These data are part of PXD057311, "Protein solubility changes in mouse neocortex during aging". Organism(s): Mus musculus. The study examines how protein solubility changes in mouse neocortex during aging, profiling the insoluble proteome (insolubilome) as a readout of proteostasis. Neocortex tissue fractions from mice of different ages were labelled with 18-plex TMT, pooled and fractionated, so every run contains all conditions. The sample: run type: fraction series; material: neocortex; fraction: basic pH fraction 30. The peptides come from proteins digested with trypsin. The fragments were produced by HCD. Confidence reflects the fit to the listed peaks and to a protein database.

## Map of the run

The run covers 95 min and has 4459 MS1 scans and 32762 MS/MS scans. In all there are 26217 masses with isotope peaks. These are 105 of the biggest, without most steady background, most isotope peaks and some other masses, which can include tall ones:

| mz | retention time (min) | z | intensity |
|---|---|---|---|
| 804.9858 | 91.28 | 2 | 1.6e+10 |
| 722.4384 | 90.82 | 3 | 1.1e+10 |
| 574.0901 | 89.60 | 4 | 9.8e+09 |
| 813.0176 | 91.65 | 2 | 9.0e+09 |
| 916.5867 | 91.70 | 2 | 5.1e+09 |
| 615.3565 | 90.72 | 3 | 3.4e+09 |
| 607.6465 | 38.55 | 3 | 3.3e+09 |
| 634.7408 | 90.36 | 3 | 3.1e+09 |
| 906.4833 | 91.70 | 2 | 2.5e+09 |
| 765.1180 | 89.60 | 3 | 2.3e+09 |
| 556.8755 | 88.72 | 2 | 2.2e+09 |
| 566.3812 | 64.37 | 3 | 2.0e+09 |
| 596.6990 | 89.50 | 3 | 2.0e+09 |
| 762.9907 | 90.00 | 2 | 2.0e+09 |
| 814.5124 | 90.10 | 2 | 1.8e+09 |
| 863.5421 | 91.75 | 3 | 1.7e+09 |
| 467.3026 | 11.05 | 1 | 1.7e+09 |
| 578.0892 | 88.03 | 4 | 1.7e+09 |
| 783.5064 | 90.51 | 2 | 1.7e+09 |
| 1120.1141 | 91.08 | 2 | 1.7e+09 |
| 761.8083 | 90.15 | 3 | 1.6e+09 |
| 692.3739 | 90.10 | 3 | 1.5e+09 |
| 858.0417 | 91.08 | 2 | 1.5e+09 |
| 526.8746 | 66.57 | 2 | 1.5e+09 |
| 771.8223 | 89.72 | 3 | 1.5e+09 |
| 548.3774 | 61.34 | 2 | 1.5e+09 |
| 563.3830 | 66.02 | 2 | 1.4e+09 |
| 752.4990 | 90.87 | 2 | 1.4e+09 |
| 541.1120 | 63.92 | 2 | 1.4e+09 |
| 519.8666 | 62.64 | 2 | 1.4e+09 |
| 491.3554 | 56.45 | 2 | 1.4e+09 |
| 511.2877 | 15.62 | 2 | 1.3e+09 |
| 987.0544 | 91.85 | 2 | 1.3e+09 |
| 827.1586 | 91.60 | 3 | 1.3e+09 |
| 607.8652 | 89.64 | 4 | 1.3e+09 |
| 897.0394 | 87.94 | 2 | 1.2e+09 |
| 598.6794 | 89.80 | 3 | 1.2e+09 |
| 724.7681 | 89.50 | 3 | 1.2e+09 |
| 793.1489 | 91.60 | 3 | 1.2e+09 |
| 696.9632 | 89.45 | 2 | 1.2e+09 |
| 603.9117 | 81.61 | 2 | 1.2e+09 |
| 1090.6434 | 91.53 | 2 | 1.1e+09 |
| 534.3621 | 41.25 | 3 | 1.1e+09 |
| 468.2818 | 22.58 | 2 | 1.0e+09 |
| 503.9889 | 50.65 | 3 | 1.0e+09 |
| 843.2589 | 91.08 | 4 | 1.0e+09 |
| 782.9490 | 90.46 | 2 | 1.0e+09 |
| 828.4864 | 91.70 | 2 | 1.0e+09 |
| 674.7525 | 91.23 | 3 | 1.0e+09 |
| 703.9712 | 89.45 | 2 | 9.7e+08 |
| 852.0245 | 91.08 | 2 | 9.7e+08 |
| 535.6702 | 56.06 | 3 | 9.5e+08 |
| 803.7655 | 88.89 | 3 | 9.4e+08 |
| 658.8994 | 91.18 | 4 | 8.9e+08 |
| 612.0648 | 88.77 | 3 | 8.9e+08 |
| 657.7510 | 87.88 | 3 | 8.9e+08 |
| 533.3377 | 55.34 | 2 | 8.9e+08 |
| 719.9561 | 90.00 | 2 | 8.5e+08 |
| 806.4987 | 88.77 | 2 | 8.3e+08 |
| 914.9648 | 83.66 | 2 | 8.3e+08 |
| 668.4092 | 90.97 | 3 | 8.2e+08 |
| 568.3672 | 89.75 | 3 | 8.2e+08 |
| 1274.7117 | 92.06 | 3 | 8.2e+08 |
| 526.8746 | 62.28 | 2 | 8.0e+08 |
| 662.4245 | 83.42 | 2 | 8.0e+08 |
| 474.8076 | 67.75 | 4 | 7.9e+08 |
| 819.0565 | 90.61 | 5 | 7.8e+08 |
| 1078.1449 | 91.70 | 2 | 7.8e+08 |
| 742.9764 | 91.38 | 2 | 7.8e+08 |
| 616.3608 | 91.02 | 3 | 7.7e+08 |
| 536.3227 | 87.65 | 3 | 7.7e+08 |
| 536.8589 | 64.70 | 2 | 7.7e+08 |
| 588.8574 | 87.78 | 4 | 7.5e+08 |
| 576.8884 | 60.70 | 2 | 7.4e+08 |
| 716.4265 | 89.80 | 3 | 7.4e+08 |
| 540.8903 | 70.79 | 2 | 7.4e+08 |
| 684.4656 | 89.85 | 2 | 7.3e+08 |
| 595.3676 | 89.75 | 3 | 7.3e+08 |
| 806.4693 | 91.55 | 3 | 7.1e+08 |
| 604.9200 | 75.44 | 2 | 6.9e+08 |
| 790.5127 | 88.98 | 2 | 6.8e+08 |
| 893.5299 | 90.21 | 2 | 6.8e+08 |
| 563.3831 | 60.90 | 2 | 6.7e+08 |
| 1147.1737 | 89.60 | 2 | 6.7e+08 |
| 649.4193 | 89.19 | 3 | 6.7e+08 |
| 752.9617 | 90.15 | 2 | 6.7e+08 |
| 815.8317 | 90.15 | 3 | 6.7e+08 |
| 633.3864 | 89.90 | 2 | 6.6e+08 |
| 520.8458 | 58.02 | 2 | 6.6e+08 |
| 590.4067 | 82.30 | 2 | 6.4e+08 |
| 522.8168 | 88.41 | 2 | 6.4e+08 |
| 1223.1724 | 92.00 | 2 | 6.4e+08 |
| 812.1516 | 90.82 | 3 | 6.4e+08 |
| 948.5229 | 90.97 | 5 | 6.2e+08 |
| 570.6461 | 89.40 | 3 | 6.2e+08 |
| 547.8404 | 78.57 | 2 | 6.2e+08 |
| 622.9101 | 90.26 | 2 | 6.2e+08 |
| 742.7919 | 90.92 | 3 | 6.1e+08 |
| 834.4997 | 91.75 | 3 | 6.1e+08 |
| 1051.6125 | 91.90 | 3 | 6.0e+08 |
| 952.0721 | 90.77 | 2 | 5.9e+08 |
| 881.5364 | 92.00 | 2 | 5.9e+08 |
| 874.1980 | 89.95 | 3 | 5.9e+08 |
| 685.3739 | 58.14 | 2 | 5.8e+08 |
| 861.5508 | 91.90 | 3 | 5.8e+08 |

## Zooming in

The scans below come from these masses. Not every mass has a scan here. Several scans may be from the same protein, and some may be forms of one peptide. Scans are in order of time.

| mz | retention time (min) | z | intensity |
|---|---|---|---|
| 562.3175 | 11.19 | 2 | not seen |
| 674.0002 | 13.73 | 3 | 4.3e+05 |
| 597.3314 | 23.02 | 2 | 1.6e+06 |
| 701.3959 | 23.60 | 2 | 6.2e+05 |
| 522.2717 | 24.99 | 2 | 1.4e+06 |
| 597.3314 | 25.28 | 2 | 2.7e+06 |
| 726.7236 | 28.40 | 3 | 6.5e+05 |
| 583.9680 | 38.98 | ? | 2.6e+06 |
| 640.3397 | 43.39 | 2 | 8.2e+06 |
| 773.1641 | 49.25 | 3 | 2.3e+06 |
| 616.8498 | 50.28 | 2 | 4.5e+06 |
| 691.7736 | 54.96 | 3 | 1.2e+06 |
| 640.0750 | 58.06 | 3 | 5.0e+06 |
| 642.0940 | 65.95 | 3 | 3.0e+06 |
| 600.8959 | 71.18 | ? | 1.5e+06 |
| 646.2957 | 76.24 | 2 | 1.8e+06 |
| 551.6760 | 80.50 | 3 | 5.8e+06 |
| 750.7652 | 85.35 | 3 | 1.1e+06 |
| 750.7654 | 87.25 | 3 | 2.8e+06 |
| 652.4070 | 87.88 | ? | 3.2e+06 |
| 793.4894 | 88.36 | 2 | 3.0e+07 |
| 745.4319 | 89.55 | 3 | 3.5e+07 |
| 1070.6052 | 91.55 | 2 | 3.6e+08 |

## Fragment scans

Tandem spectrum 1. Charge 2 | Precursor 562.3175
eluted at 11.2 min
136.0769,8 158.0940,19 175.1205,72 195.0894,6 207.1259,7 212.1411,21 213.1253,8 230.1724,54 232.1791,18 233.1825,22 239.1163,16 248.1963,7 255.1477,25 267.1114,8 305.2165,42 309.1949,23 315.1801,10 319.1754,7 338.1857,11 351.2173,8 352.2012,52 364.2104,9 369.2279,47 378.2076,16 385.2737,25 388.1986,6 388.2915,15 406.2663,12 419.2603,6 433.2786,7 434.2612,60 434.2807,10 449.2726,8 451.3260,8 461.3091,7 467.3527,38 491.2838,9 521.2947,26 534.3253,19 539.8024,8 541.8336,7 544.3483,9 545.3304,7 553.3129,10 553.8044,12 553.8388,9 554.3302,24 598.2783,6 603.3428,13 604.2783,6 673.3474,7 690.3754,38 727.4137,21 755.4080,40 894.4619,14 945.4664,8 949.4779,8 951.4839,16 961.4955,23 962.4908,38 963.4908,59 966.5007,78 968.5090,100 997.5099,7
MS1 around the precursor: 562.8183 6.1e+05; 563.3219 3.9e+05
Best candidate: [+304.2071]-ESPHPPR (prob. 75%)
Source protein: Testis-expressed protein 2 (Tex2, Q6ZPJ0), if the peptide is right
Ion assignments: 158.0940 = y1-NH3; 175.1205 = y1; 255.1477 = y2-NH3; 305.2165 = intact tag; 351.2173 = y3-H2O; 352.2012 = y3-NH3; 369.2279 = y3; 378.2076 = b4^2+; 406.2663 = a1; 434.2612 = b1; 521.2947 = b2; 553.3129 = p-H2O^2+; 553.8044 = p-NH3^2+; 603.3428 = y5; 673.3474 = y6-NH3; 690.3754 = y6; 727.4137 = a4; 755.4080 = b4

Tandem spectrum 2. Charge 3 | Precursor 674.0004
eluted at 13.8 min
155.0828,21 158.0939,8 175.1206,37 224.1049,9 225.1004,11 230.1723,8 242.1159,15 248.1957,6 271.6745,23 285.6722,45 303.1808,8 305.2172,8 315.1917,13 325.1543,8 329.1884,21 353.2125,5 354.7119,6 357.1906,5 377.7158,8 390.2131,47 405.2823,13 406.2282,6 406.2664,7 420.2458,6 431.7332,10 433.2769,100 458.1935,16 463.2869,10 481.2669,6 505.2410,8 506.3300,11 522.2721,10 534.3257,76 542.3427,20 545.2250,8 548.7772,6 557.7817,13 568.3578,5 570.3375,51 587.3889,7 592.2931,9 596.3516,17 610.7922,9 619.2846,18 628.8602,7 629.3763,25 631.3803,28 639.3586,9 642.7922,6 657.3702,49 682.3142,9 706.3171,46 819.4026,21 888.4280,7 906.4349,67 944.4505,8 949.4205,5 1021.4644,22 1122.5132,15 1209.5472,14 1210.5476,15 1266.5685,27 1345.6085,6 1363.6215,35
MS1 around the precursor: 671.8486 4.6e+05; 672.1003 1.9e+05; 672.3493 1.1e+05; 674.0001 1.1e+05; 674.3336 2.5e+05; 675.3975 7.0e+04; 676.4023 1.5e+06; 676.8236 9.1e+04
Best candidate: [+304.2071]-QHSPGSTDSLSNDSQR (prob. 99%)
Source protein: Protein CBFA2T2 (Cbfa2t2, O70374)
Ion assignments: 155.0828 = int(PG); 158.0939 = y1-NH3; 175.1206 = y1; 224.1049 = int(SPG-H2O); 225.1004 = int(HS); 242.1159 = int(SPG); 285.6722 = b2^2+; 303.1808 = y2; 305.2172 = intact tag; 329.1884 = b3^2+; 377.7158 = b4^2+; 390.2131 = y3; 405.2823 = a1; 406.2282 = b5^2+; 433.2769 = b1; 458.1935 = int(PGSTD); 505.2410 = y4; 542.3427 = a2; 545.2250 = int(PGSTDS); 548.7772 = b8-H2O^2+; 557.7817 = b8^2+; 570.3375 = b2; 592.2931 = b9-H2O^2+; 619.2846 = y5; 629.3763 = a3; 639.3586 = b3-H2O; 657.3702 = b3; 682.3142 = y13^2+; 706.3171 = y6; 819.4026 = y7; 888.4280 = y8-H2O; 906.4349 = y8; 1021.4644 = y9; 1122.5132 = y10; 1209.5472 = y11; 1210.5476 = y11 M+1; 1266.5685 = y12; 1345.6085 = y13-H2O; 1363.6215 = y13

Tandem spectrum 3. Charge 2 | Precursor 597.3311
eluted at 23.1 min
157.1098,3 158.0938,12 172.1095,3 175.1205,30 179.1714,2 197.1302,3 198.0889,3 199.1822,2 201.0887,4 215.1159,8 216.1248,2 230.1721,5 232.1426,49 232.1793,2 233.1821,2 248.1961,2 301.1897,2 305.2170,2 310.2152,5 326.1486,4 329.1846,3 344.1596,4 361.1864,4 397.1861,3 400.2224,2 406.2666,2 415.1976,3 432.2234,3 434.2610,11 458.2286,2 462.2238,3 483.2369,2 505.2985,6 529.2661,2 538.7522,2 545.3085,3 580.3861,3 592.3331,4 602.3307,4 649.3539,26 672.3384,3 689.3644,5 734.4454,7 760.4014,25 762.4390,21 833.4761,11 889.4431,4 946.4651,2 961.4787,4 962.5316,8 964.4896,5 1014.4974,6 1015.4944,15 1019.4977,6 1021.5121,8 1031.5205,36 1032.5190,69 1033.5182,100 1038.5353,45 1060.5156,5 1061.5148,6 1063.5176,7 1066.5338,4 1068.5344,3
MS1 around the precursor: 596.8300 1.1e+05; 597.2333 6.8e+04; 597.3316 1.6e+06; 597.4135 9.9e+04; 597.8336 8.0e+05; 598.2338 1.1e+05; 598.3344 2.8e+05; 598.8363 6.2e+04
Best candidate: [+304.2071]-EASGLAEGR (prob. 99%)
Source protein: BCL11 transcription factor A (Bcl11a, Q9QYE3)
Ion assignments: 157.1098 = y1-H2O; 158.0938 = y1-NH3; 175.1205 = y1; 215.1159 = y2-NH3; 232.1426 = y2; 305.2170 = intact tag; 329.1846 = int(ASGL); 344.1596 = y3-NH3; 361.1864 = y3; 406.2666 = a1; 415.1976 = y4-NH3; 432.2234 = y4; 434.2610 = b1; 505.2985 = b2; 545.3085 = y5; 592.3331 = b3; 602.3307 = y6; 649.3539 = b4; 672.3384 = y7-NH3; 689.3644 = y7; 734.4454 = a5; 760.4014 = y8; 762.4390 = b5; 833.4761 = b6

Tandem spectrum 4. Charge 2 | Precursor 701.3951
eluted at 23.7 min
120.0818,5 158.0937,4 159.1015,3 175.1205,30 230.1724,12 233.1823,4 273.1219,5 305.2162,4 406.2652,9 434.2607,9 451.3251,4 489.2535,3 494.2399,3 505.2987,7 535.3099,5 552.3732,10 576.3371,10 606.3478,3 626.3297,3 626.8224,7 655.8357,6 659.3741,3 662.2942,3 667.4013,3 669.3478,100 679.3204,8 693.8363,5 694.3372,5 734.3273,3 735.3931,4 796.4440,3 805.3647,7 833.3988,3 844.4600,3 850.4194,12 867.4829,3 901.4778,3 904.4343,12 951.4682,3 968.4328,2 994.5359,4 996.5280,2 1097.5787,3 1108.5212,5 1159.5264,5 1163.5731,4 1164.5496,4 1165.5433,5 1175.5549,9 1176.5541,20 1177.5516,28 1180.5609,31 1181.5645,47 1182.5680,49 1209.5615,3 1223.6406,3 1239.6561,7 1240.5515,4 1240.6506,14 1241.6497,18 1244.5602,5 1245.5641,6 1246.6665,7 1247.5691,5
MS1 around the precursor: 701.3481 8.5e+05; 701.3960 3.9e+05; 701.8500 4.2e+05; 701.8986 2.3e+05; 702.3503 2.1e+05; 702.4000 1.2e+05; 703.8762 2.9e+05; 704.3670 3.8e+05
Best candidate: [+304.2071]-TEAEDTK[+304.2071] (prob. 90%)
Source protein: Neurofilament heavy polypeptide (Nefh, P19246)
Ion assignments: 305.2162 = intact tag; 406.2652 = b1; 451.3251 = y1; 535.3099 = b2; 552.3732 = y2; 606.3478 = b3; 667.4013 = y3; 735.3931 = b4; 796.4440 = y4; 850.4194 = b5; 867.4829 = y5; 951.4682 = b6; 996.5280 = y6
Probable co-eluting peptide: [+304.2071]-EAAM[+15.9949]GQGFDR (2+), giving 175.1205 = y1; 494.2399 = y4; 505.2987 = b2; 576.3371 = b3; 679.3204 = y6; 968.4328 = y9

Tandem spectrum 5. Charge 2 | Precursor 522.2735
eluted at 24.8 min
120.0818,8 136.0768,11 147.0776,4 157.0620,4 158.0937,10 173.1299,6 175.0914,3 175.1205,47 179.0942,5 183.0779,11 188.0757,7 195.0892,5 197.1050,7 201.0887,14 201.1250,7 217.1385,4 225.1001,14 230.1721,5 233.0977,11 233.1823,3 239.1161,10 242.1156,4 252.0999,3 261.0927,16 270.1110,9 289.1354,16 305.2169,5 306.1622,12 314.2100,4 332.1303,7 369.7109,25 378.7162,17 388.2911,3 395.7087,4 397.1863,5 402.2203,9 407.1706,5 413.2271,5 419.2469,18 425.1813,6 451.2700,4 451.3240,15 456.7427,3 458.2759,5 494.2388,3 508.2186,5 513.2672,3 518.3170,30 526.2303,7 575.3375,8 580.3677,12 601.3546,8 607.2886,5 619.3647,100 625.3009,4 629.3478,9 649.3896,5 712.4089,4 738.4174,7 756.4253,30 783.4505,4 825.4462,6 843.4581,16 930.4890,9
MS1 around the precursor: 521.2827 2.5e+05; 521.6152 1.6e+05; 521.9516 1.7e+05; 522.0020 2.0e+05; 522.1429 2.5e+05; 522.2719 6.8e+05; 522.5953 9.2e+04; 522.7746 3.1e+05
Best candidate: [+42.0106]-ASSHTVLMR (prob. 99%)
Source protein: 3'(2'),5'-bisphosphate nucleotidase 1 (Bpnt1, A0A1B0GRV0)
Ion assignments: 158.0937 = y1-NH3; 173.1299 = int(TV-CO); 175.1205 = y1; 183.0779 = b2-H2O; 197.1050 = int(SH-CO); 201.0887 = b2; 201.1250 = int(TV); 225.1001 = int(SH); 239.1161 = int(HT); 270.1110 = b3-H2O; 289.1354 = y2-NH3; 306.1622 = y2; 314.2100 = int(TVL); 369.7109 = y6-H2O^2+; 378.7162 = y6^2+; 397.1863 = a4; 402.2203 = y3-NH3; 407.1706 = b4-H2O; 413.2271 = y7-H2O^2+; 419.2469 = y3; 425.1813 = b4; 451.2700 = int(HTVL); 456.7427 = y8-H2O^2+; 508.2186 = b5-H2O; 513.2672 = p-H2O^2+; 518.3170 = y4; 526.2303 = b5; 601.3546 = y5-H2O; 607.2886 = b6-H2O; 619.3647 = y5; 625.3009 = b6; 738.4174 = y6-H2O; 756.4253 = y6; 825.4462 = y7-H2O; 843.4581 = y7; 930.4890 = y8

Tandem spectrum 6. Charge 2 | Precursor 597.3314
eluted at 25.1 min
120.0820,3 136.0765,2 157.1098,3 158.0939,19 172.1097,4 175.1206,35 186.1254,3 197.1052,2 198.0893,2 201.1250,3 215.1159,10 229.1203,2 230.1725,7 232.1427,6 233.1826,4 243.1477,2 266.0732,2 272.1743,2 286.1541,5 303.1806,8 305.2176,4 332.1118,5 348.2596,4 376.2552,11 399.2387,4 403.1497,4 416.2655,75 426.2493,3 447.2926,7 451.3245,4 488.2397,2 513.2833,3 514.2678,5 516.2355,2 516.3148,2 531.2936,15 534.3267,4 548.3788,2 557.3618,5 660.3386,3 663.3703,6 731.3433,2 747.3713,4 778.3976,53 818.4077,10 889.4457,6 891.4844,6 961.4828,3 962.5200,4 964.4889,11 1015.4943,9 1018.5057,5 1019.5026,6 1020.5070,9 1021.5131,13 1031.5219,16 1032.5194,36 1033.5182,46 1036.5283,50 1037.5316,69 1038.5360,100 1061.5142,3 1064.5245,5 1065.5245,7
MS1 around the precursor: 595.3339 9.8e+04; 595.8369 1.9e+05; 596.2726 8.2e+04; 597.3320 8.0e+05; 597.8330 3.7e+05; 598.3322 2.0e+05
Best candidate: [+304.2071]-AASEDLAGR (prob. 99%)
Source protein: tRNA (guanine(26)-N(2))-dimethyltransferase (Trmt1, Q3TX08)
Ion assignments: 157.1098 = y1-H2O; 158.0939 = y1-NH3; 175.1206 = y1; 215.1159 = y2-NH3; 232.1427 = y2; 286.1541 = y3-NH3; 303.1806 = y3; 305.2176 = intact tag; 332.1118 = int(SED); 348.2596 = a1; 376.2552 = b1; 399.2387 = y4-NH3; 403.1497 = int(ASED); 416.2655 = y4; 447.2926 = b2; 513.2833 = y5-H2O; 514.2678 = y5-NH3; 516.3148 = b3-H2O; 531.2936 = y5; 534.3267 = b3; 660.3386 = y6; 663.3703 = b4; 747.3713 = y7; 778.3976 = b5; 818.4077 = y8; 891.4844 = b6; 962.5200 = b7

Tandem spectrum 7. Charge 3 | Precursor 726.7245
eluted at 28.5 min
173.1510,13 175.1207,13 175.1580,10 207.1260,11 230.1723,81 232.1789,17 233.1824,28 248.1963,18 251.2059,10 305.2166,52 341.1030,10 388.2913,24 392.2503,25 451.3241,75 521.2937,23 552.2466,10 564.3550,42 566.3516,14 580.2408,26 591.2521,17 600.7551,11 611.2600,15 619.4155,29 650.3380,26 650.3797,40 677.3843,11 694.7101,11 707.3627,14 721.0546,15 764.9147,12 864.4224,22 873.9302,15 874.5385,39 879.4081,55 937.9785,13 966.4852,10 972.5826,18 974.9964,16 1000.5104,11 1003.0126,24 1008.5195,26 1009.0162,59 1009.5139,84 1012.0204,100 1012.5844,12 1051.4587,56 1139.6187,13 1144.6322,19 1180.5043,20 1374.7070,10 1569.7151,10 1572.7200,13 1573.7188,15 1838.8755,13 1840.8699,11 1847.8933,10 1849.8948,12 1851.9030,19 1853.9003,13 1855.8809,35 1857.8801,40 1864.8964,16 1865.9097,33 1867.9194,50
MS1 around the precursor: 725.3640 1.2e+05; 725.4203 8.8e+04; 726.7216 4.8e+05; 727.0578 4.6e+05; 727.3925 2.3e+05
Best candidate: [+304.2071]-SEEGGDGDEK[+304.2071]DK[+304.2071] (prob. 99%)
Source protein: Plasma membrane calcium-transporting ATPase 1 (Atp2b1, G5E829)
Ion assignments: 305.2166 = intact tag; 392.2503 = b1; 451.3241 = y1; 521.2937 = b2; 564.3550 = y4^2+; 566.3516 = y2; 650.3380 = b3; 650.3797 = y6^2+; 677.3843 = int(DEK[+304.2071]); 707.3627 = b4; 721.0546 = p-NH3^3+; 764.9147 = y9^2+; 864.4224 = b11^2+; 879.4081 = b6; 1051.4587 = b8; 1180.5043 = b9

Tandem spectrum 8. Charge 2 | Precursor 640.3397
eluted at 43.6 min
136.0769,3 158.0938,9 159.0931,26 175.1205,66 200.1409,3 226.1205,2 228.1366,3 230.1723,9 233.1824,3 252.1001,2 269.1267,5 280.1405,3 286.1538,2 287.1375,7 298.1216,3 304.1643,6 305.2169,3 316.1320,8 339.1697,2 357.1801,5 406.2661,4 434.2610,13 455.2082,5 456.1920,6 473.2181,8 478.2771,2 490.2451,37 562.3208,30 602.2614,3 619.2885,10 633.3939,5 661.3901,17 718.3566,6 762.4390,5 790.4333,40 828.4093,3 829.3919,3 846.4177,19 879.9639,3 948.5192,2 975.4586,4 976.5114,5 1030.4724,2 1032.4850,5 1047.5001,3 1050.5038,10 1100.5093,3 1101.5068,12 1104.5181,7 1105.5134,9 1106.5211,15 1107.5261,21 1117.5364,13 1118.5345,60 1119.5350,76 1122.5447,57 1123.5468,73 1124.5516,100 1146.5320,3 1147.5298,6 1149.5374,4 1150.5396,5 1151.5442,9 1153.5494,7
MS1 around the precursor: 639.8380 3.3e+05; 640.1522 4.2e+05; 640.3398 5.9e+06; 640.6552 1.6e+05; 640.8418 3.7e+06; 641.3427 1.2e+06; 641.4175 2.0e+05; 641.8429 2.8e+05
Best candidate: [+304.2071]-EQVEWER (prob. 99%)
Source protein: Protein enabled homolog (Enah, Q03173)
Ion assignments: 158.0938 = y1-NH3; 159.0931 = imm. W; 175.1205 = y1; 286.1538 = y2-H2O; 287.1375 = y2-NH3; 304.1643 = y2; 305.2169 = intact tag; 339.1697 = int(QVE-H2O); 357.1801 = int(QVE); 406.2661 = a1; 434.2610 = b1; 473.2181 = y3-NH3; 490.2451 = y3; 562.3208 = b2; 602.2614 = y4-NH3; 619.2885 = y4; 633.3939 = a3; 661.3901 = b3; 718.3566 = y5; 762.4390 = a4; 790.4333 = b4; 828.4093 = y6-H2O; 829.3919 = y6-NH3; 846.4177 = y6; 948.5192 = a5; 976.5114 = b5

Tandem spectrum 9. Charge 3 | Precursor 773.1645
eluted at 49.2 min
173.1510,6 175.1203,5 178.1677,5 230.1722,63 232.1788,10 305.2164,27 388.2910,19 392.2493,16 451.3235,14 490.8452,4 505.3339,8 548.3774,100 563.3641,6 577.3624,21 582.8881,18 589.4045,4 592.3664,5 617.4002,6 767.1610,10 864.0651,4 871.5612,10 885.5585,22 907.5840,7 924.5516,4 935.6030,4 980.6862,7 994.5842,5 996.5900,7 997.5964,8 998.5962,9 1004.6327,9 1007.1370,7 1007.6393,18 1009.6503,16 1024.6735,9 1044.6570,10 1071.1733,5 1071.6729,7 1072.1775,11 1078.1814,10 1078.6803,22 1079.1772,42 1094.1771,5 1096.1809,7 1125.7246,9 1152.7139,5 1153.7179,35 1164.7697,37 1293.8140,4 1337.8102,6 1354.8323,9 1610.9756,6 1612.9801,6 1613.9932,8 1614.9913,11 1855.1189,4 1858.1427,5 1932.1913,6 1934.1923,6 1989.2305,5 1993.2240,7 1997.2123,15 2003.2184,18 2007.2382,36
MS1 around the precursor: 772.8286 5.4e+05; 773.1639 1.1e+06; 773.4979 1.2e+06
Best candidate: [+304.2071]-SLSK[+304.2071]EPSK[+304.2071]PK[+304.2071] (prob. 99%)
Source protein: Neurofilament heavy polypeptide (Nefh, P19246)
Ion assignments: 305.2164 = intact tag; 392.2493 = b1; 451.3235 = y1; 490.8452 = y3^2+; 505.3339 = b2; 548.3774 = y2; 577.3624 = b5^2+; 582.8881 = y5^2+; 592.3664 = b3; 617.4002 = int(PSK[+304.2071]); 767.1610 = p-H2O^3+; 885.5585 = b8^2+; 980.6862 = y3; 1007.6393 = b4-NH3; 1024.6735 = b4; 1125.7246 = a5; 1153.7179 = b5; 1164.7697 = y5; 1293.8140 = y6; 1337.8102 = b7

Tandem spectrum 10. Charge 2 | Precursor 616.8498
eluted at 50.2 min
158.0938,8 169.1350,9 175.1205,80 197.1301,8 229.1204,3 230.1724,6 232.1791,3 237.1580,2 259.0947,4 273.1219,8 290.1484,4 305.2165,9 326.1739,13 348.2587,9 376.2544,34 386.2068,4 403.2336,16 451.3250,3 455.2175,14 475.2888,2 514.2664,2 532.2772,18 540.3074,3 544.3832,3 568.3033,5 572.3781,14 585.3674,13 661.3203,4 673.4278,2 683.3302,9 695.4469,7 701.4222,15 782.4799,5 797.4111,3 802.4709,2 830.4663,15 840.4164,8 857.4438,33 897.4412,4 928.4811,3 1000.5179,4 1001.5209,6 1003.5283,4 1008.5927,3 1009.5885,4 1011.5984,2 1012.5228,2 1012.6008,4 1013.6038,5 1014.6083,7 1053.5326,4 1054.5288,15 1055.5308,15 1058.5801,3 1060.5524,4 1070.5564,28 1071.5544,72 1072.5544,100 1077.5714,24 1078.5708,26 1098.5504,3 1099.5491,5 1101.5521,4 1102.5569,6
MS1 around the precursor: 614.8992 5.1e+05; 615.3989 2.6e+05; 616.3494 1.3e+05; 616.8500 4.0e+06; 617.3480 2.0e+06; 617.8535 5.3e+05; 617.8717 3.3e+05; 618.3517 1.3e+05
Best candidate: [+304.2071]-APVEELDR (prob. 99%)
Source protein: Kalirin (Kalrn, A2CG49)
Ion assignments: 158.0938 = y1-NH3; 175.1205 = y1; 273.1219 = y2-NH3; 290.1484 = y2; 305.2165 = intact tag; 326.1739 = int(PVE); 348.2587 = a1; 376.2544 = b1; 386.2068 = y3-NH3; 403.2336 = y3; 455.2175 = int(PVEE); 514.2664 = y4-H2O; 532.2772 = y4; 544.3832 = a3; 568.3033 = int(PVEEL); 572.3781 = b3; 661.3203 = y5; 673.4278 = a4; 683.3302 = int(PVEELD); 701.4222 = b4; 802.4709 = a5; 830.4663 = b5; 840.4164 = y7-NH3; 857.4438 = y7; 1058.5801 = b7

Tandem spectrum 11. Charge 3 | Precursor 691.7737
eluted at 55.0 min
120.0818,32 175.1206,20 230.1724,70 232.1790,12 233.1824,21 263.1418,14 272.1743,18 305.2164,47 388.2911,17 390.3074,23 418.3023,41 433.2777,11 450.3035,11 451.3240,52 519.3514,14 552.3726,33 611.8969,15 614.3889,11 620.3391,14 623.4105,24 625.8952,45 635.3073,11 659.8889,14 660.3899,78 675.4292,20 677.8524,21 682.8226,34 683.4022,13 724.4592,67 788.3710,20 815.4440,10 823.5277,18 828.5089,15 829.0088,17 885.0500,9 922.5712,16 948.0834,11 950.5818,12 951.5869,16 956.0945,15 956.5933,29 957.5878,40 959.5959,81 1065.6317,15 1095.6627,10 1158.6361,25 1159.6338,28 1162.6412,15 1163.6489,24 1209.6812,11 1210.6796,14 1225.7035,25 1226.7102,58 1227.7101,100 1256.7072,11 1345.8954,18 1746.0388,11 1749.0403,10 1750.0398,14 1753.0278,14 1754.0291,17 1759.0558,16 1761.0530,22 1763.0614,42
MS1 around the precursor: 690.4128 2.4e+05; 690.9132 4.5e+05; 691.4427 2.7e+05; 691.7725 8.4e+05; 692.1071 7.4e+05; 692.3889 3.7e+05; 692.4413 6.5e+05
Best candidate: [+304.2071]-ITGK[+304.2071]NQVTATK[+304.2071] (prob. 99%)
Source protein: Dihydrolipoyl dehydrogenase, mitochondrial (Dld, O08749)
Ion assignments: 305.2164 = intact tag; 390.3074 = a1; 418.3023 = b1; 451.3240 = y1; 519.3514 = b2; 552.3726 = y2; 623.4105 = y3; 625.8952 = b6^2+; 675.4292 = b7^2+; 724.4592 = y4; 823.5277 = y5; 828.5089 = y10^2+; 829.0088 = y10^2+ M+1; 951.5869 = y6; 1065.6317 = y7

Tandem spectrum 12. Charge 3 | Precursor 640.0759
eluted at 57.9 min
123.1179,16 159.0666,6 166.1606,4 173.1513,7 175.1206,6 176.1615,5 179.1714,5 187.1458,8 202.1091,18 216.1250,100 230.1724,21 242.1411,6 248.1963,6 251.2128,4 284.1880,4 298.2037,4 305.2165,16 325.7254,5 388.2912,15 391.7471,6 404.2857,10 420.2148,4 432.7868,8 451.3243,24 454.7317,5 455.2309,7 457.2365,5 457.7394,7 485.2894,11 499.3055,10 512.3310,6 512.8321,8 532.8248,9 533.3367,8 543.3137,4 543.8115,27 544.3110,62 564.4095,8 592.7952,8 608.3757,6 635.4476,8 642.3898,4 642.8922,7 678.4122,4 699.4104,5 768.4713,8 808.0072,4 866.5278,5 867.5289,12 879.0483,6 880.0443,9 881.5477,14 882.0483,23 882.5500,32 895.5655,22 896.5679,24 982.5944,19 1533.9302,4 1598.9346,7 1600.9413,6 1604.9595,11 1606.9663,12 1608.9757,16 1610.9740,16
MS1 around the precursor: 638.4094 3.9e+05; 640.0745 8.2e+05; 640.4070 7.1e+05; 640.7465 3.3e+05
Best candidate: [+304.2071]-GTQK[+304.2071]PYALK[+304.2071] (prob. 90%)
Source protein: Calcium/calmodulin-dependent protein kinase type IV (Camk4, P08414)
Ion assignments: 305.2165 = intact tag; 451.3243 = y1; 512.3310 = b4^2+; 564.4095 = y2; 635.4476 = y3; 642.3898 = b6^2+; 895.5655 = y5; 896.5679 = y5 M+1

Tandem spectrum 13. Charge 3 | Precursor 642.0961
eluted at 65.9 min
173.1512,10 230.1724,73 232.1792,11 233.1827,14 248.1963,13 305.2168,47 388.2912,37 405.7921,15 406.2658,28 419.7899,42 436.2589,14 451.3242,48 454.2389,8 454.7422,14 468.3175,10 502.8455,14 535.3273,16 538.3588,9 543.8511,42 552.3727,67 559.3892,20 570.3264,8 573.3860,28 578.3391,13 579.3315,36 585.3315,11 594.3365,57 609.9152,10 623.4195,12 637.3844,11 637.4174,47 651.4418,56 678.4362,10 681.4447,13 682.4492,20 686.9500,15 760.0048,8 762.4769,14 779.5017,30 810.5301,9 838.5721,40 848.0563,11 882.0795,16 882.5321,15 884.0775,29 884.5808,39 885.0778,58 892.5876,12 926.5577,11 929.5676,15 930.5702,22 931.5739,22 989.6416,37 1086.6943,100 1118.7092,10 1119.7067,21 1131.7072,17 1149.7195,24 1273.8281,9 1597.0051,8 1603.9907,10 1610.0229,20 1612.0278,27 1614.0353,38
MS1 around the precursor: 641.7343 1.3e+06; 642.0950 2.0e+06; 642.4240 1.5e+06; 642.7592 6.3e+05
Best candidate: [+304.2071]-TK[+304.2071]PPLQVTK[+304.2071] (prob. 90%)
Source protein: Cyclin-dependent kinase 13 (Cdk13, Q69ZA1)
Ion assignments: 305.2168 = intact tag; 406.2658 = b1; 419.7899 = b2^2+; 436.2589 = int(PPLQ); 451.3242 = y1; 468.3175 = b3^2+; 535.3273 = int(PPLQV); 543.8511 = y7^2+; 552.3727 = y2; 573.3860 = b5^2+; 637.4174 = b6^2+; 651.4418 = y3; 678.4362 = b7-NH3^2+; 686.9500 = b7^2+; 760.0048 = y8^2+; 762.4769 = y4-NH3; 779.5017 = y4; 838.5721 = b2; 892.5876 = y5; 989.6416 = y6; 1086.6943 = y7; 1273.8281 = b6

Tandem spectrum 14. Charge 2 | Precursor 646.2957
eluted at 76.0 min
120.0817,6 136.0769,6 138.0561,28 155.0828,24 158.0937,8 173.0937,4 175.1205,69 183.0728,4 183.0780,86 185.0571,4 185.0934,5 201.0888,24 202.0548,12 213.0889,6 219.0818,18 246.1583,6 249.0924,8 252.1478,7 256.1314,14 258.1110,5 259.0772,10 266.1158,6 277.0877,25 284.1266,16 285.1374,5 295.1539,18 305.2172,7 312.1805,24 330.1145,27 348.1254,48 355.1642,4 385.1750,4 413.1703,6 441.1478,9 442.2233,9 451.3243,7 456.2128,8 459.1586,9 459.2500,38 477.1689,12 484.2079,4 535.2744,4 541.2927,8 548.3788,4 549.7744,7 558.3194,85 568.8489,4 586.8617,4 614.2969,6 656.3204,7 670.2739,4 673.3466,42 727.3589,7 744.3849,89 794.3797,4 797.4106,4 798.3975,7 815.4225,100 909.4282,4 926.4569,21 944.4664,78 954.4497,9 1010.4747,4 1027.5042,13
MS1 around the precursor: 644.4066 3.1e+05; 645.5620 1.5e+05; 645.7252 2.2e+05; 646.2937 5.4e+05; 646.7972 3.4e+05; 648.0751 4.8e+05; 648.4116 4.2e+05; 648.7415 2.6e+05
Best candidate: [+42.0106]-SAM[+15.9949]EAADVFHR (prob. 99%)
Source protein: Serine/threonine-protein phosphatase CPPED1 (Cpped1, Q8BFS6)
Ion assignments: 120.0817 = imm. F; 158.0937 = y1-NH3; 173.0937 = a2; 175.1205 = y1; 183.0780 = b2-H2O; 201.0888 = b2; 219.0818 = int(AM[+15.9949]); 249.0924 = int(M[+15.9949]E-CO); 258.1110 = int(AAD); 259.0772 = int(M[+15.9949]E-H2O); 277.0877 = int(M[+15.9949]E); 284.1266 = b3-CH4SO; 285.1374 = int(FH); 295.1539 = y2-NH3; 312.1805 = y2; 330.1145 = b3-H2O; 348.1254 = b3; 413.1703 = b4-CH4SO; 442.2233 = y3-NH3; 459.1586 = b4-H2O; 459.2500 = y3; 477.1689 = b4; 484.2079 = b5-CH4SO; 541.2927 = y4-NH3; 558.3194 = y4; 614.2969 = p-CH4SO^2+; 656.3204 = y5-NH3; 670.2739 = b7-CH4SO; 673.3466 = y5; 727.3589 = y6-NH3; 744.3849 = y6; 797.4106 = y7-H2O; 798.3975 = y7-NH3; 815.4225 = y7; 926.4569 = y8-H2O; 944.4664 = y8; 1027.5042 = y9-CH4SO

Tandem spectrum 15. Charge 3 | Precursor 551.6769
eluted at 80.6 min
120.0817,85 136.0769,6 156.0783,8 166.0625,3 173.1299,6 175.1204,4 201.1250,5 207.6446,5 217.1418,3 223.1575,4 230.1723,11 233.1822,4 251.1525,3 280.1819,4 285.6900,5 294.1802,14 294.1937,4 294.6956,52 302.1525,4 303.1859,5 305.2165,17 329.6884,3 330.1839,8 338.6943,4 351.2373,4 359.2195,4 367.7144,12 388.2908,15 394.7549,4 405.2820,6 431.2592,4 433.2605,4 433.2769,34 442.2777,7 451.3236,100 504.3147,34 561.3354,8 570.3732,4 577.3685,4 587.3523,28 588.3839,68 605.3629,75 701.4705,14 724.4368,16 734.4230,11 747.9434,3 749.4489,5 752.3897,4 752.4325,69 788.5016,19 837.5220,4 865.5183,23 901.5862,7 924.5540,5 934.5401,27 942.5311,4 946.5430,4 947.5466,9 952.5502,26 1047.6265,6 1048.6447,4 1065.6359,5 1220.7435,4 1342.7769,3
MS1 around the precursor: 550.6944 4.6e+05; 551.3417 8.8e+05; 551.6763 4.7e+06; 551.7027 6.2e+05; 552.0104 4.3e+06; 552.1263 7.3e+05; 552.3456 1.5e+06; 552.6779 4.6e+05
Best candidate: [+304.2071]-QATFLSLHK[+304.2071] (prob. 99%)
Source protein: Death domain-containing protein CRADD (Cradd, O88843)
Ion assignments: 120.0817 = imm. F; 173.1299 = int(LS-CO); 201.1250 = int(LS); 223.1575 = int(LH-CO); 251.1525 = int(LH); 294.6956 = y2^2+; 305.2165 = intact tag; 351.2373 = y3^2+; 394.7549 = y4^2+; 405.2820 = a1; 433.2769 = b1; 451.3236 = y1; 504.3147 = b2; 570.3732 = y2-H2O; 577.3685 = a3; 587.3523 = b3-H2O; 588.3839 = y2; 605.3629 = b3; 701.4705 = y3; 724.4368 = a4; 734.4230 = b4-H2O; 752.4325 = b4; 788.5016 = y4; 837.5220 = a5; 865.5183 = b5; 901.5862 = y5; 924.5540 = a6; 934.5401 = b6-H2O; 952.5502 = b6; 1047.6265 = b7-H2O; 1065.6359 = b7; 1220.7435 = y8

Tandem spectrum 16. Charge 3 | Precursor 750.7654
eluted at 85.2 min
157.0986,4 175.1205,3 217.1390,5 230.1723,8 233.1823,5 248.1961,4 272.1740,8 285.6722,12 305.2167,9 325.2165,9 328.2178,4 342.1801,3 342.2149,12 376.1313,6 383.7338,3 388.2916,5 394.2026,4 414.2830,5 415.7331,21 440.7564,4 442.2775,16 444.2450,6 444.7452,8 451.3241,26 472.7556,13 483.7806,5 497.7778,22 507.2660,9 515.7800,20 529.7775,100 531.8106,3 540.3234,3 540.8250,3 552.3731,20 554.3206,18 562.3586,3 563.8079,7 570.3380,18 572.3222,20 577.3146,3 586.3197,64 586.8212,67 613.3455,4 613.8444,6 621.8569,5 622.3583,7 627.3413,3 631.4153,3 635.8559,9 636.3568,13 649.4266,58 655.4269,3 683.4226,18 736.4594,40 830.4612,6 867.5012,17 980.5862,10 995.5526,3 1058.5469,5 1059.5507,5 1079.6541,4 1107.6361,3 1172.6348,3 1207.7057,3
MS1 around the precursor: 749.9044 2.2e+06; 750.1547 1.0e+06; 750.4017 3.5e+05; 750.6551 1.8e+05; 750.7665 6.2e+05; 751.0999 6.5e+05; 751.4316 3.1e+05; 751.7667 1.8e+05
Best candidate: [+304.2071]-HQLM[+15.9949]GGNLVIMSPTK[+304.2071] (prob. 99%)
Source protein: Contactin-2 (Cntn2, Q61330)
Ion assignments: 285.6722 = b2^2+; 305.2167 = intact tag; 325.2165 = y3^2+; 342.1801 = int(GGNL); 342.2149 = b3^2+; 376.1313 = int(M[+15.9949]GGN); 414.2830 = a1; 415.7331 = b4^2+; 442.2775 = b1; 444.2450 = b5^2+; 451.3241 = y1; 472.7556 = b6^2+; 529.7775 = b7^2+; 552.3731 = y2; 570.3380 = b2; 577.3146 = b8-H2O^2+; 586.3197 = b8^2+; 586.8212 = b8^2+ M+1; 627.3413 = b9-NH3^2+; 631.4153 = y3-H2O; 635.8559 = b9^2+; 636.3568 = b9^2+ M+1; 649.4266 = y3; 655.4269 = a3; 683.4226 = b3; 736.4594 = y4; 830.4612 = b4; 867.5012 = y5; 980.5862 = y6; 1058.5469 = b7; 1059.5507 = b7 M+1; 1079.6541 = y7; 1107.6361 = b8-CH4SO

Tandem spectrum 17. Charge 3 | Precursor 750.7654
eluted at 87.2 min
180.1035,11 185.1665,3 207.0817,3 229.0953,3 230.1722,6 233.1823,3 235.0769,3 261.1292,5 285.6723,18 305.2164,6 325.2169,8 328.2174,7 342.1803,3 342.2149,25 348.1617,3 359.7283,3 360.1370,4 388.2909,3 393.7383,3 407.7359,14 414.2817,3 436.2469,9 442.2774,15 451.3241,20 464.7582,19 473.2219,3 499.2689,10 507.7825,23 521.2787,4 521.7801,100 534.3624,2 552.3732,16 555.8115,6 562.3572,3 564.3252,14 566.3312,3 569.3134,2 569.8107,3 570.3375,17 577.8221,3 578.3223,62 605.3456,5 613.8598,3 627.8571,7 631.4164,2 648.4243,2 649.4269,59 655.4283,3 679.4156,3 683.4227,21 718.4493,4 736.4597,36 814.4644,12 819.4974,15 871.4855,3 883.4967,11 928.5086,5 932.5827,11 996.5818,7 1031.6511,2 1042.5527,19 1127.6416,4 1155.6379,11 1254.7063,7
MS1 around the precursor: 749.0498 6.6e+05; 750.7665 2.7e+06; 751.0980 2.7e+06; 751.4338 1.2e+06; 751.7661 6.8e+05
Same precursor as scan 16, but 2 min later. A modification may sit on another residue here, which would move the fragments between the two sites. The peaks in common include scan 16's b2^2+, b3, b3^2+, y1, y2, y3, y3^2+ and y4.
Best candidate: [+304.2071]-HQLMGGNLVIM[+15.9949]SPTK[+304.2071] (prob. 99%)
Source protein: Contactin-2 (Cntn2, Q61330)
Ion assignments: 207.0817 = int(M[+15.9949]S-CO); 229.0953 = int(GGN); 235.0769 = int(M[+15.9949]S); 261.1292 = int(IM[+15.9949]); 285.6723 = b2^2+; 305.2164 = intact tag; 325.2169 = y3^2+; 342.1803 = int(GGNL); 342.2149 = b3^2+; 348.1617 = int(IM[+15.9949]S); 359.7283 = y4-H2O^2+; 360.1370 = int(MGGN); 407.7359 = b4^2+; 414.2817 = a1; 436.2469 = b5^2+; 442.2774 = b1; 451.3241 = y1; 464.7582 = b6^2+; 521.7801 = b7^2+; 534.3624 = y2-H2O; 552.3732 = y2; 569.3134 = b8-H2O^2+; 569.8107 = b8-NH3^2+; 570.3375 = b2; 578.3223 = b8^2+; 627.8571 = b9^2+; 631.4164 = y3-H2O; 649.4269 = y3; 655.4283 = a3; 683.4227 = b3; 718.4493 = y4-H2O; 736.4597 = y4; 814.4644 = b4; 819.4974 = y5-CH4SO; 871.4855 = b5; 883.4967 = y5; 928.5086 = b6; 932.5827 = y6-CH4SO; 996.5818 = y6; 1031.6511 = y7-CH4SO; 1042.5527 = b7; 1127.6416 = a8; 1155.6379 = b8; 1254.7063 = b9

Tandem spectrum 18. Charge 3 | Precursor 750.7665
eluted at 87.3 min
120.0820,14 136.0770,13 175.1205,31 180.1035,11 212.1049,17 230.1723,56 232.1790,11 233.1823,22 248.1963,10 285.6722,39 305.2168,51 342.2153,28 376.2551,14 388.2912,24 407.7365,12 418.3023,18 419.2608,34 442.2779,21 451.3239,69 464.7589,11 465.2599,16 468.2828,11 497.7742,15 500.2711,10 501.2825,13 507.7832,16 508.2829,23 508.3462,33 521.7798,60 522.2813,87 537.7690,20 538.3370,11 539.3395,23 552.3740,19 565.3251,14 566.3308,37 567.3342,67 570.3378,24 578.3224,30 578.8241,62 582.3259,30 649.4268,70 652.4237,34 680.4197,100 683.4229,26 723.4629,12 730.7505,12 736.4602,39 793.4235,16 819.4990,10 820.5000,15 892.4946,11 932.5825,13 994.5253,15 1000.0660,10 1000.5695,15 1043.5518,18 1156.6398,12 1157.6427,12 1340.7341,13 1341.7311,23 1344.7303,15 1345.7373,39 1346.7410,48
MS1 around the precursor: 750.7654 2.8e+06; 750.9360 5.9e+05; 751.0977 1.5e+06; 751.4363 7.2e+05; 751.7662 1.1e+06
Same precursor as scan 16, but 2 min later. A modification may sit on another residue here, which would move the fragments between the two sites. Recurring here: that scan's b2, b2^2+, b3, b3^2+, y1, y2, y3 and y4.
Best candidate: [+304.2071]-HQLMGGNLVIM[+15.9949]SPTK[+304.2071] (prob. 99%)
Source protein: Contactin-2 (Cntn2, Q61330)
Ion assignments: 285.6722 = b2^2+; 305.2168 = intact tag; 342.2153 = b3^2+; 407.7365 = b4^2+; 442.2779 = b1; 451.3239 = y1; 464.7589 = b6^2+; 521.7798 = b7^2+; 552.3740 = y2; 570.3378 = b2; 578.3224 = b8^2+; 649.4268 = y3; 683.4229 = b3; 736.4602 = y4; 819.4990 = y5-CH4SO; 932.5825 = y6-CH4SO

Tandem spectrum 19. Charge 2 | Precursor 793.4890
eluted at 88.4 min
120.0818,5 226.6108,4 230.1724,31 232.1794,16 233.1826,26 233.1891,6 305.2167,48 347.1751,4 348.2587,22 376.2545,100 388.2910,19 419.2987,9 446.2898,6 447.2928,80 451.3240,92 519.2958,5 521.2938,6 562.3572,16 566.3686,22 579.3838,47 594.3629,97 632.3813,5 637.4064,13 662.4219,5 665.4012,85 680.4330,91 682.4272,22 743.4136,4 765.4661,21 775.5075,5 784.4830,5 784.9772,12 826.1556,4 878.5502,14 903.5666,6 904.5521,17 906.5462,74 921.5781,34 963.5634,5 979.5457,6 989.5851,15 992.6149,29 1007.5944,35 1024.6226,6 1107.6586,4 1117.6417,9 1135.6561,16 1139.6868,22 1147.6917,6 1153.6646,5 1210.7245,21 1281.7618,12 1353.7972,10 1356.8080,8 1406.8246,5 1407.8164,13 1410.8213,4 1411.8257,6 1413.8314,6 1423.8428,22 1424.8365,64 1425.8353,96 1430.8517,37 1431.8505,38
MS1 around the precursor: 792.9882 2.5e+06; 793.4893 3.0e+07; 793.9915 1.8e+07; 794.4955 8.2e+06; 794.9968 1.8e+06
Best candidate: [+304.2071]-AAFAQLTQK[+304.2071] (prob. 99%)
Source protein: Protein ZNF365 (Znf365, Q8BG89)
Ion assignments: 120.0818 = imm. F; 305.2167 = intact tag; 347.1751 = int(FAQ); 348.2587 = a1; 376.2545 = b1; 419.2987 = a2; 447.2928 = b2; 451.3240 = y1; 562.3572 = y2-NH3; 566.3686 = a3; 579.3838 = y2; 594.3629 = b3; 637.4064 = a4; 662.4219 = y3-H2O; 665.4012 = b4; 680.4330 = y3; 775.5075 = y4-H2O; 784.4830 = p-H2O^2+; 784.9772 = p-NH3^2+; 878.5502 = a6; 903.5666 = y5-H2O; 904.5521 = y5-NH3; 906.5462 = b6; 921.5781 = y5; 989.5851 = b7-H2O; 992.6149 = y6; 1007.5944 = b7; 1107.6586 = a8; 1117.6417 = b8-H2O; 1135.6561 = b8; 1139.6868 = y7; 1210.7245 = y8

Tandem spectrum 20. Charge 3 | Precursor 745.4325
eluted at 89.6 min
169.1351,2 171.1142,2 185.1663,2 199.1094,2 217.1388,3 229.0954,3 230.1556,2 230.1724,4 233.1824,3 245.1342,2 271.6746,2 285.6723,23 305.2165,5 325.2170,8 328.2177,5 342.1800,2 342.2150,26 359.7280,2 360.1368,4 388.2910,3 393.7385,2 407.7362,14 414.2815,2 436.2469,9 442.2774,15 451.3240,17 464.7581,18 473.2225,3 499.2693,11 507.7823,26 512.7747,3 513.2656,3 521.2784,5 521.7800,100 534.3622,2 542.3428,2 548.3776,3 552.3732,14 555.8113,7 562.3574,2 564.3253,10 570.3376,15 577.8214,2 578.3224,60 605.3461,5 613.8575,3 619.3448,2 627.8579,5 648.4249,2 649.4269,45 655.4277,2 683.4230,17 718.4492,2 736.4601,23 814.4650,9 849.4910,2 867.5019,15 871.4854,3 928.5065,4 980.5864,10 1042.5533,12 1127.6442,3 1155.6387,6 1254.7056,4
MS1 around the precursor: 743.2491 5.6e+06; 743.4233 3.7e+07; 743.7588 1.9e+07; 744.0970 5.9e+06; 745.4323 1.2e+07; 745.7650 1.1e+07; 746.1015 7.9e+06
Compared with scan 16, this peptide measures about 16.00 Da lighter. Recurring here: that scan's b3^2+, y1, y2, y3, y3^2+, y4, y5 and y6. Moved by the same mass, divided by the ion's charge: scan 16's b4 to 814.4650, b4^2+ to 407.7362, b5^2+ to 436.2469, b6^2+ to 464.7581, b7 to 1042.5533.
Best candidate: [+304.2071]-HQLMGGNLVIMSPTK[+304.2071] (prob. 99%)
Source protein: Contactin-2 (Cntn2, Q61330)
Ion assignments: 171.1142 = int(PT-CO); 199.1094 = int(PT); 217.1388 = int(LM-CO); 229.0954 = int(GGN); 245.1342 = int(LM); 285.6723 = b2^2+; 305.2165 = intact tag; 325.2170 = y3^2+; 342.1800 = int(GGNL); 342.2150 = b3^2+; 359.7280 = y4-H2O^2+; 360.1368 = int(MGGN); 407.7362 = b4^2+; 414.2815 = a1; 436.2469 = b5^2+; 442.2774 = b1; 451.3240 = y1; 464.7581 = b6^2+; 512.7747 = b7-H2O^2+; 513.2656 = b7-NH3^2+; 521.7800 = b7^2+; 534.3622 = y2-H2O; 542.3428 = a2; 552.3732 = y2; 570.3376 = b2; 578.3224 = b8^2+; 619.3448 = b9-NH3^2+; 627.8579 = b9^2+; 649.4269 = y3; 655.4277 = a3; 683.4230 = b3; 718.4492 = y4-H2O; 736.4601 = y4; 814.4650 = b4; 849.4910 = y5-H2O; 867.5019 = y5; 871.4854 = b5; 928.5065 = b6; 980.5864 = y6; 1042.5533 = b7; 1127.6442 = a8; 1155.6387 = b8; 1254.7056 = b9

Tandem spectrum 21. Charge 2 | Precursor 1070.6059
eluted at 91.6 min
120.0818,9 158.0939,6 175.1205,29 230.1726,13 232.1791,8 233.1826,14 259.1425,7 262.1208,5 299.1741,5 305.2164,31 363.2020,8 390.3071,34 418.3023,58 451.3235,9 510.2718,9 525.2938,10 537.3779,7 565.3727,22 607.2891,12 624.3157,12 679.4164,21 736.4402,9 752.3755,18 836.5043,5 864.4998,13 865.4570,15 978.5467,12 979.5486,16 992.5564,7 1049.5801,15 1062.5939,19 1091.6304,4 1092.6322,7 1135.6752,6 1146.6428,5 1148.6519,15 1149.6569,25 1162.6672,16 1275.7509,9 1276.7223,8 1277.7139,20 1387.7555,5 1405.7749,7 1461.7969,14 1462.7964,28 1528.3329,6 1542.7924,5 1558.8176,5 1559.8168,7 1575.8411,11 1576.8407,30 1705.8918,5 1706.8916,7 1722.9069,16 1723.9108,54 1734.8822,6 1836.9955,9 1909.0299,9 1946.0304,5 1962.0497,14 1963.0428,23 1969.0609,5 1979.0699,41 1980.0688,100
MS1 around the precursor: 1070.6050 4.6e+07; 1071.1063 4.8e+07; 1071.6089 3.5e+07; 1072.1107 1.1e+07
Best candidate: [+304.2071]-LFNGQQGIIIQNFSTR (prob. 99%)
Source protein: Neuronal growth regulator 1 (Negr1, Q80Z24)
Ion assignments: 120.0818 = imm. F; 158.0939 = y1-NH3; 175.1205 = y1; 259.1425 = y2-NH3; 262.1208 = int(FN); 299.1741 = int(QGI); 305.2164 = intact tag; 363.2020 = y3; 390.3071 = a1; 418.3023 = b1; 510.2718 = y4; 537.3779 = a2; 565.3727 = b2; 607.2891 = y5-NH3; 624.3157 = y5; 679.4164 = b3; 736.4402 = b4; 752.3755 = y6; 836.5043 = a5; 864.4998 = b5; 865.4570 = y7; 978.5467 = y8; 992.5564 = b6; 1049.5801 = b7; 1091.6304 = y9; 1148.6519 = y10; 1162.6672 = b8; 1275.7509 = b9; 1276.7223 = y11; 1387.7555 = y12-NH3; 1461.7969 = y13; 1558.8176 = y14-NH3; 1559.8168 = y14-NH3 M+1; 1575.8411 = y14; 1705.8918 = y15-NH3; 1706.8916 = y15-NH3 M+1; 1722.9069 = y15

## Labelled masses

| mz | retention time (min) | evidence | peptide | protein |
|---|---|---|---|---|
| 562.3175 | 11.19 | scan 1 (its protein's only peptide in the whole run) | [+304.2071]-ESPHPPR (uncertain) | Tex2, if the peptide is right (rests on one peptide) |
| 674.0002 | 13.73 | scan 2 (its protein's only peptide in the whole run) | [+304.2071]-QHSPGSTDSLSNDSQR | Cbfa2t2 (rests on one peptide) |
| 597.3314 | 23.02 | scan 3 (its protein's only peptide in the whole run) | [+304.2071]-EASGLAEGR | Bcl11a (rests on one peptide) |
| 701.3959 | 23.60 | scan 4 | [+304.2071]-TEAEDTK[+304.2071] | Nefh |
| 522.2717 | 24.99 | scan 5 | [+42.0106]-ASSHTVLMR | Bpnt1 |
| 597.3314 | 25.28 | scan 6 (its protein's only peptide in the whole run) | [+304.2071]-AASEDLAGR | Trmt1 (rests on one peptide) |
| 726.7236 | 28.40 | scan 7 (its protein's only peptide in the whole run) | [+304.2071]-SEEGGDGDEK[+304.2071]DK[+304.2071] | Atp2b1 (rests on one peptide) |
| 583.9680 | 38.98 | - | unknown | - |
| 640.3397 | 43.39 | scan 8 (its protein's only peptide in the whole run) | [+304.2071]-EQVEWER | Enah (rests on one peptide) |
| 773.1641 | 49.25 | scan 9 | [+304.2071]-SLSK[+304.2071]EPSK[+304.2071]PK[+304.2071] | Nefh |
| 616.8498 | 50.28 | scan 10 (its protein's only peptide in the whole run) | [+304.2071]-APVEELDR | Kalrn (rests on one peptide) |
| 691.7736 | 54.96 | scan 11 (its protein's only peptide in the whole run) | [+304.2071]-ITGK[+304.2071]NQVTATK[+304.2071] | Dld (rests on one peptide) |
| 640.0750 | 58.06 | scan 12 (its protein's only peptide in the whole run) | [+304.2071]-GTQK[+304.2071]PYALK[+304.2071] | Camk4 (rests on one peptide) |
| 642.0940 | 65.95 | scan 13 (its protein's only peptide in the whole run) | [+304.2071]-TK[+304.2071]PPLQVTK[+304.2071] | Cdk13 (rests on one peptide) |
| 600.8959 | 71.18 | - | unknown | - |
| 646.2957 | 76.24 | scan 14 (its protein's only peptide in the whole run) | [+42.0106]-SAM[+15.9949]EAADVFHR | Cpped1 (rests on one peptide) |
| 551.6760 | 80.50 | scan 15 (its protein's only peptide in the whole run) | [+304.2071]-QATFLSLHK[+304.2071] | Cradd (rests on one peptide) |
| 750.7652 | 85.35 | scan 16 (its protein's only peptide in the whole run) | [+304.2071]-HQLM[+15.9949]GGNLVIMSPTK[+304.2071] | Cntn2 (rests on one peptide) |
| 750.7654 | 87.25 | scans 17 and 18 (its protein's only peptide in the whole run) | [+304.2071]-HQLMGGNLVIM[+15.9949]SPTK[+304.2071] | Cntn2 (rests on one peptide) |
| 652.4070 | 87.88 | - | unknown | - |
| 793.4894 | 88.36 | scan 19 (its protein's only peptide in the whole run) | [+304.2071]-AAFAQLTQK[+304.2071] | Znf365 (rests on one peptide) |
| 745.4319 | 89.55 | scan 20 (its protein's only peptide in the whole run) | [+304.2071]-HQLMGGNLVIMSPTK[+304.2071] | Cntn2 (rests on one peptide) |
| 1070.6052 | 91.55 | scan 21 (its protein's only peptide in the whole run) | [+304.2071]-LFNGQQGIIIQNFSTR | Negr1 (rests on one peptide) |

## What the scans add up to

- Scans 4 and 9: 2 peptides of Neurofilament heavy polypeptide (Nefh, P19246). These scans cover residues 990-996 and 1050-1059 of its 1090 residues.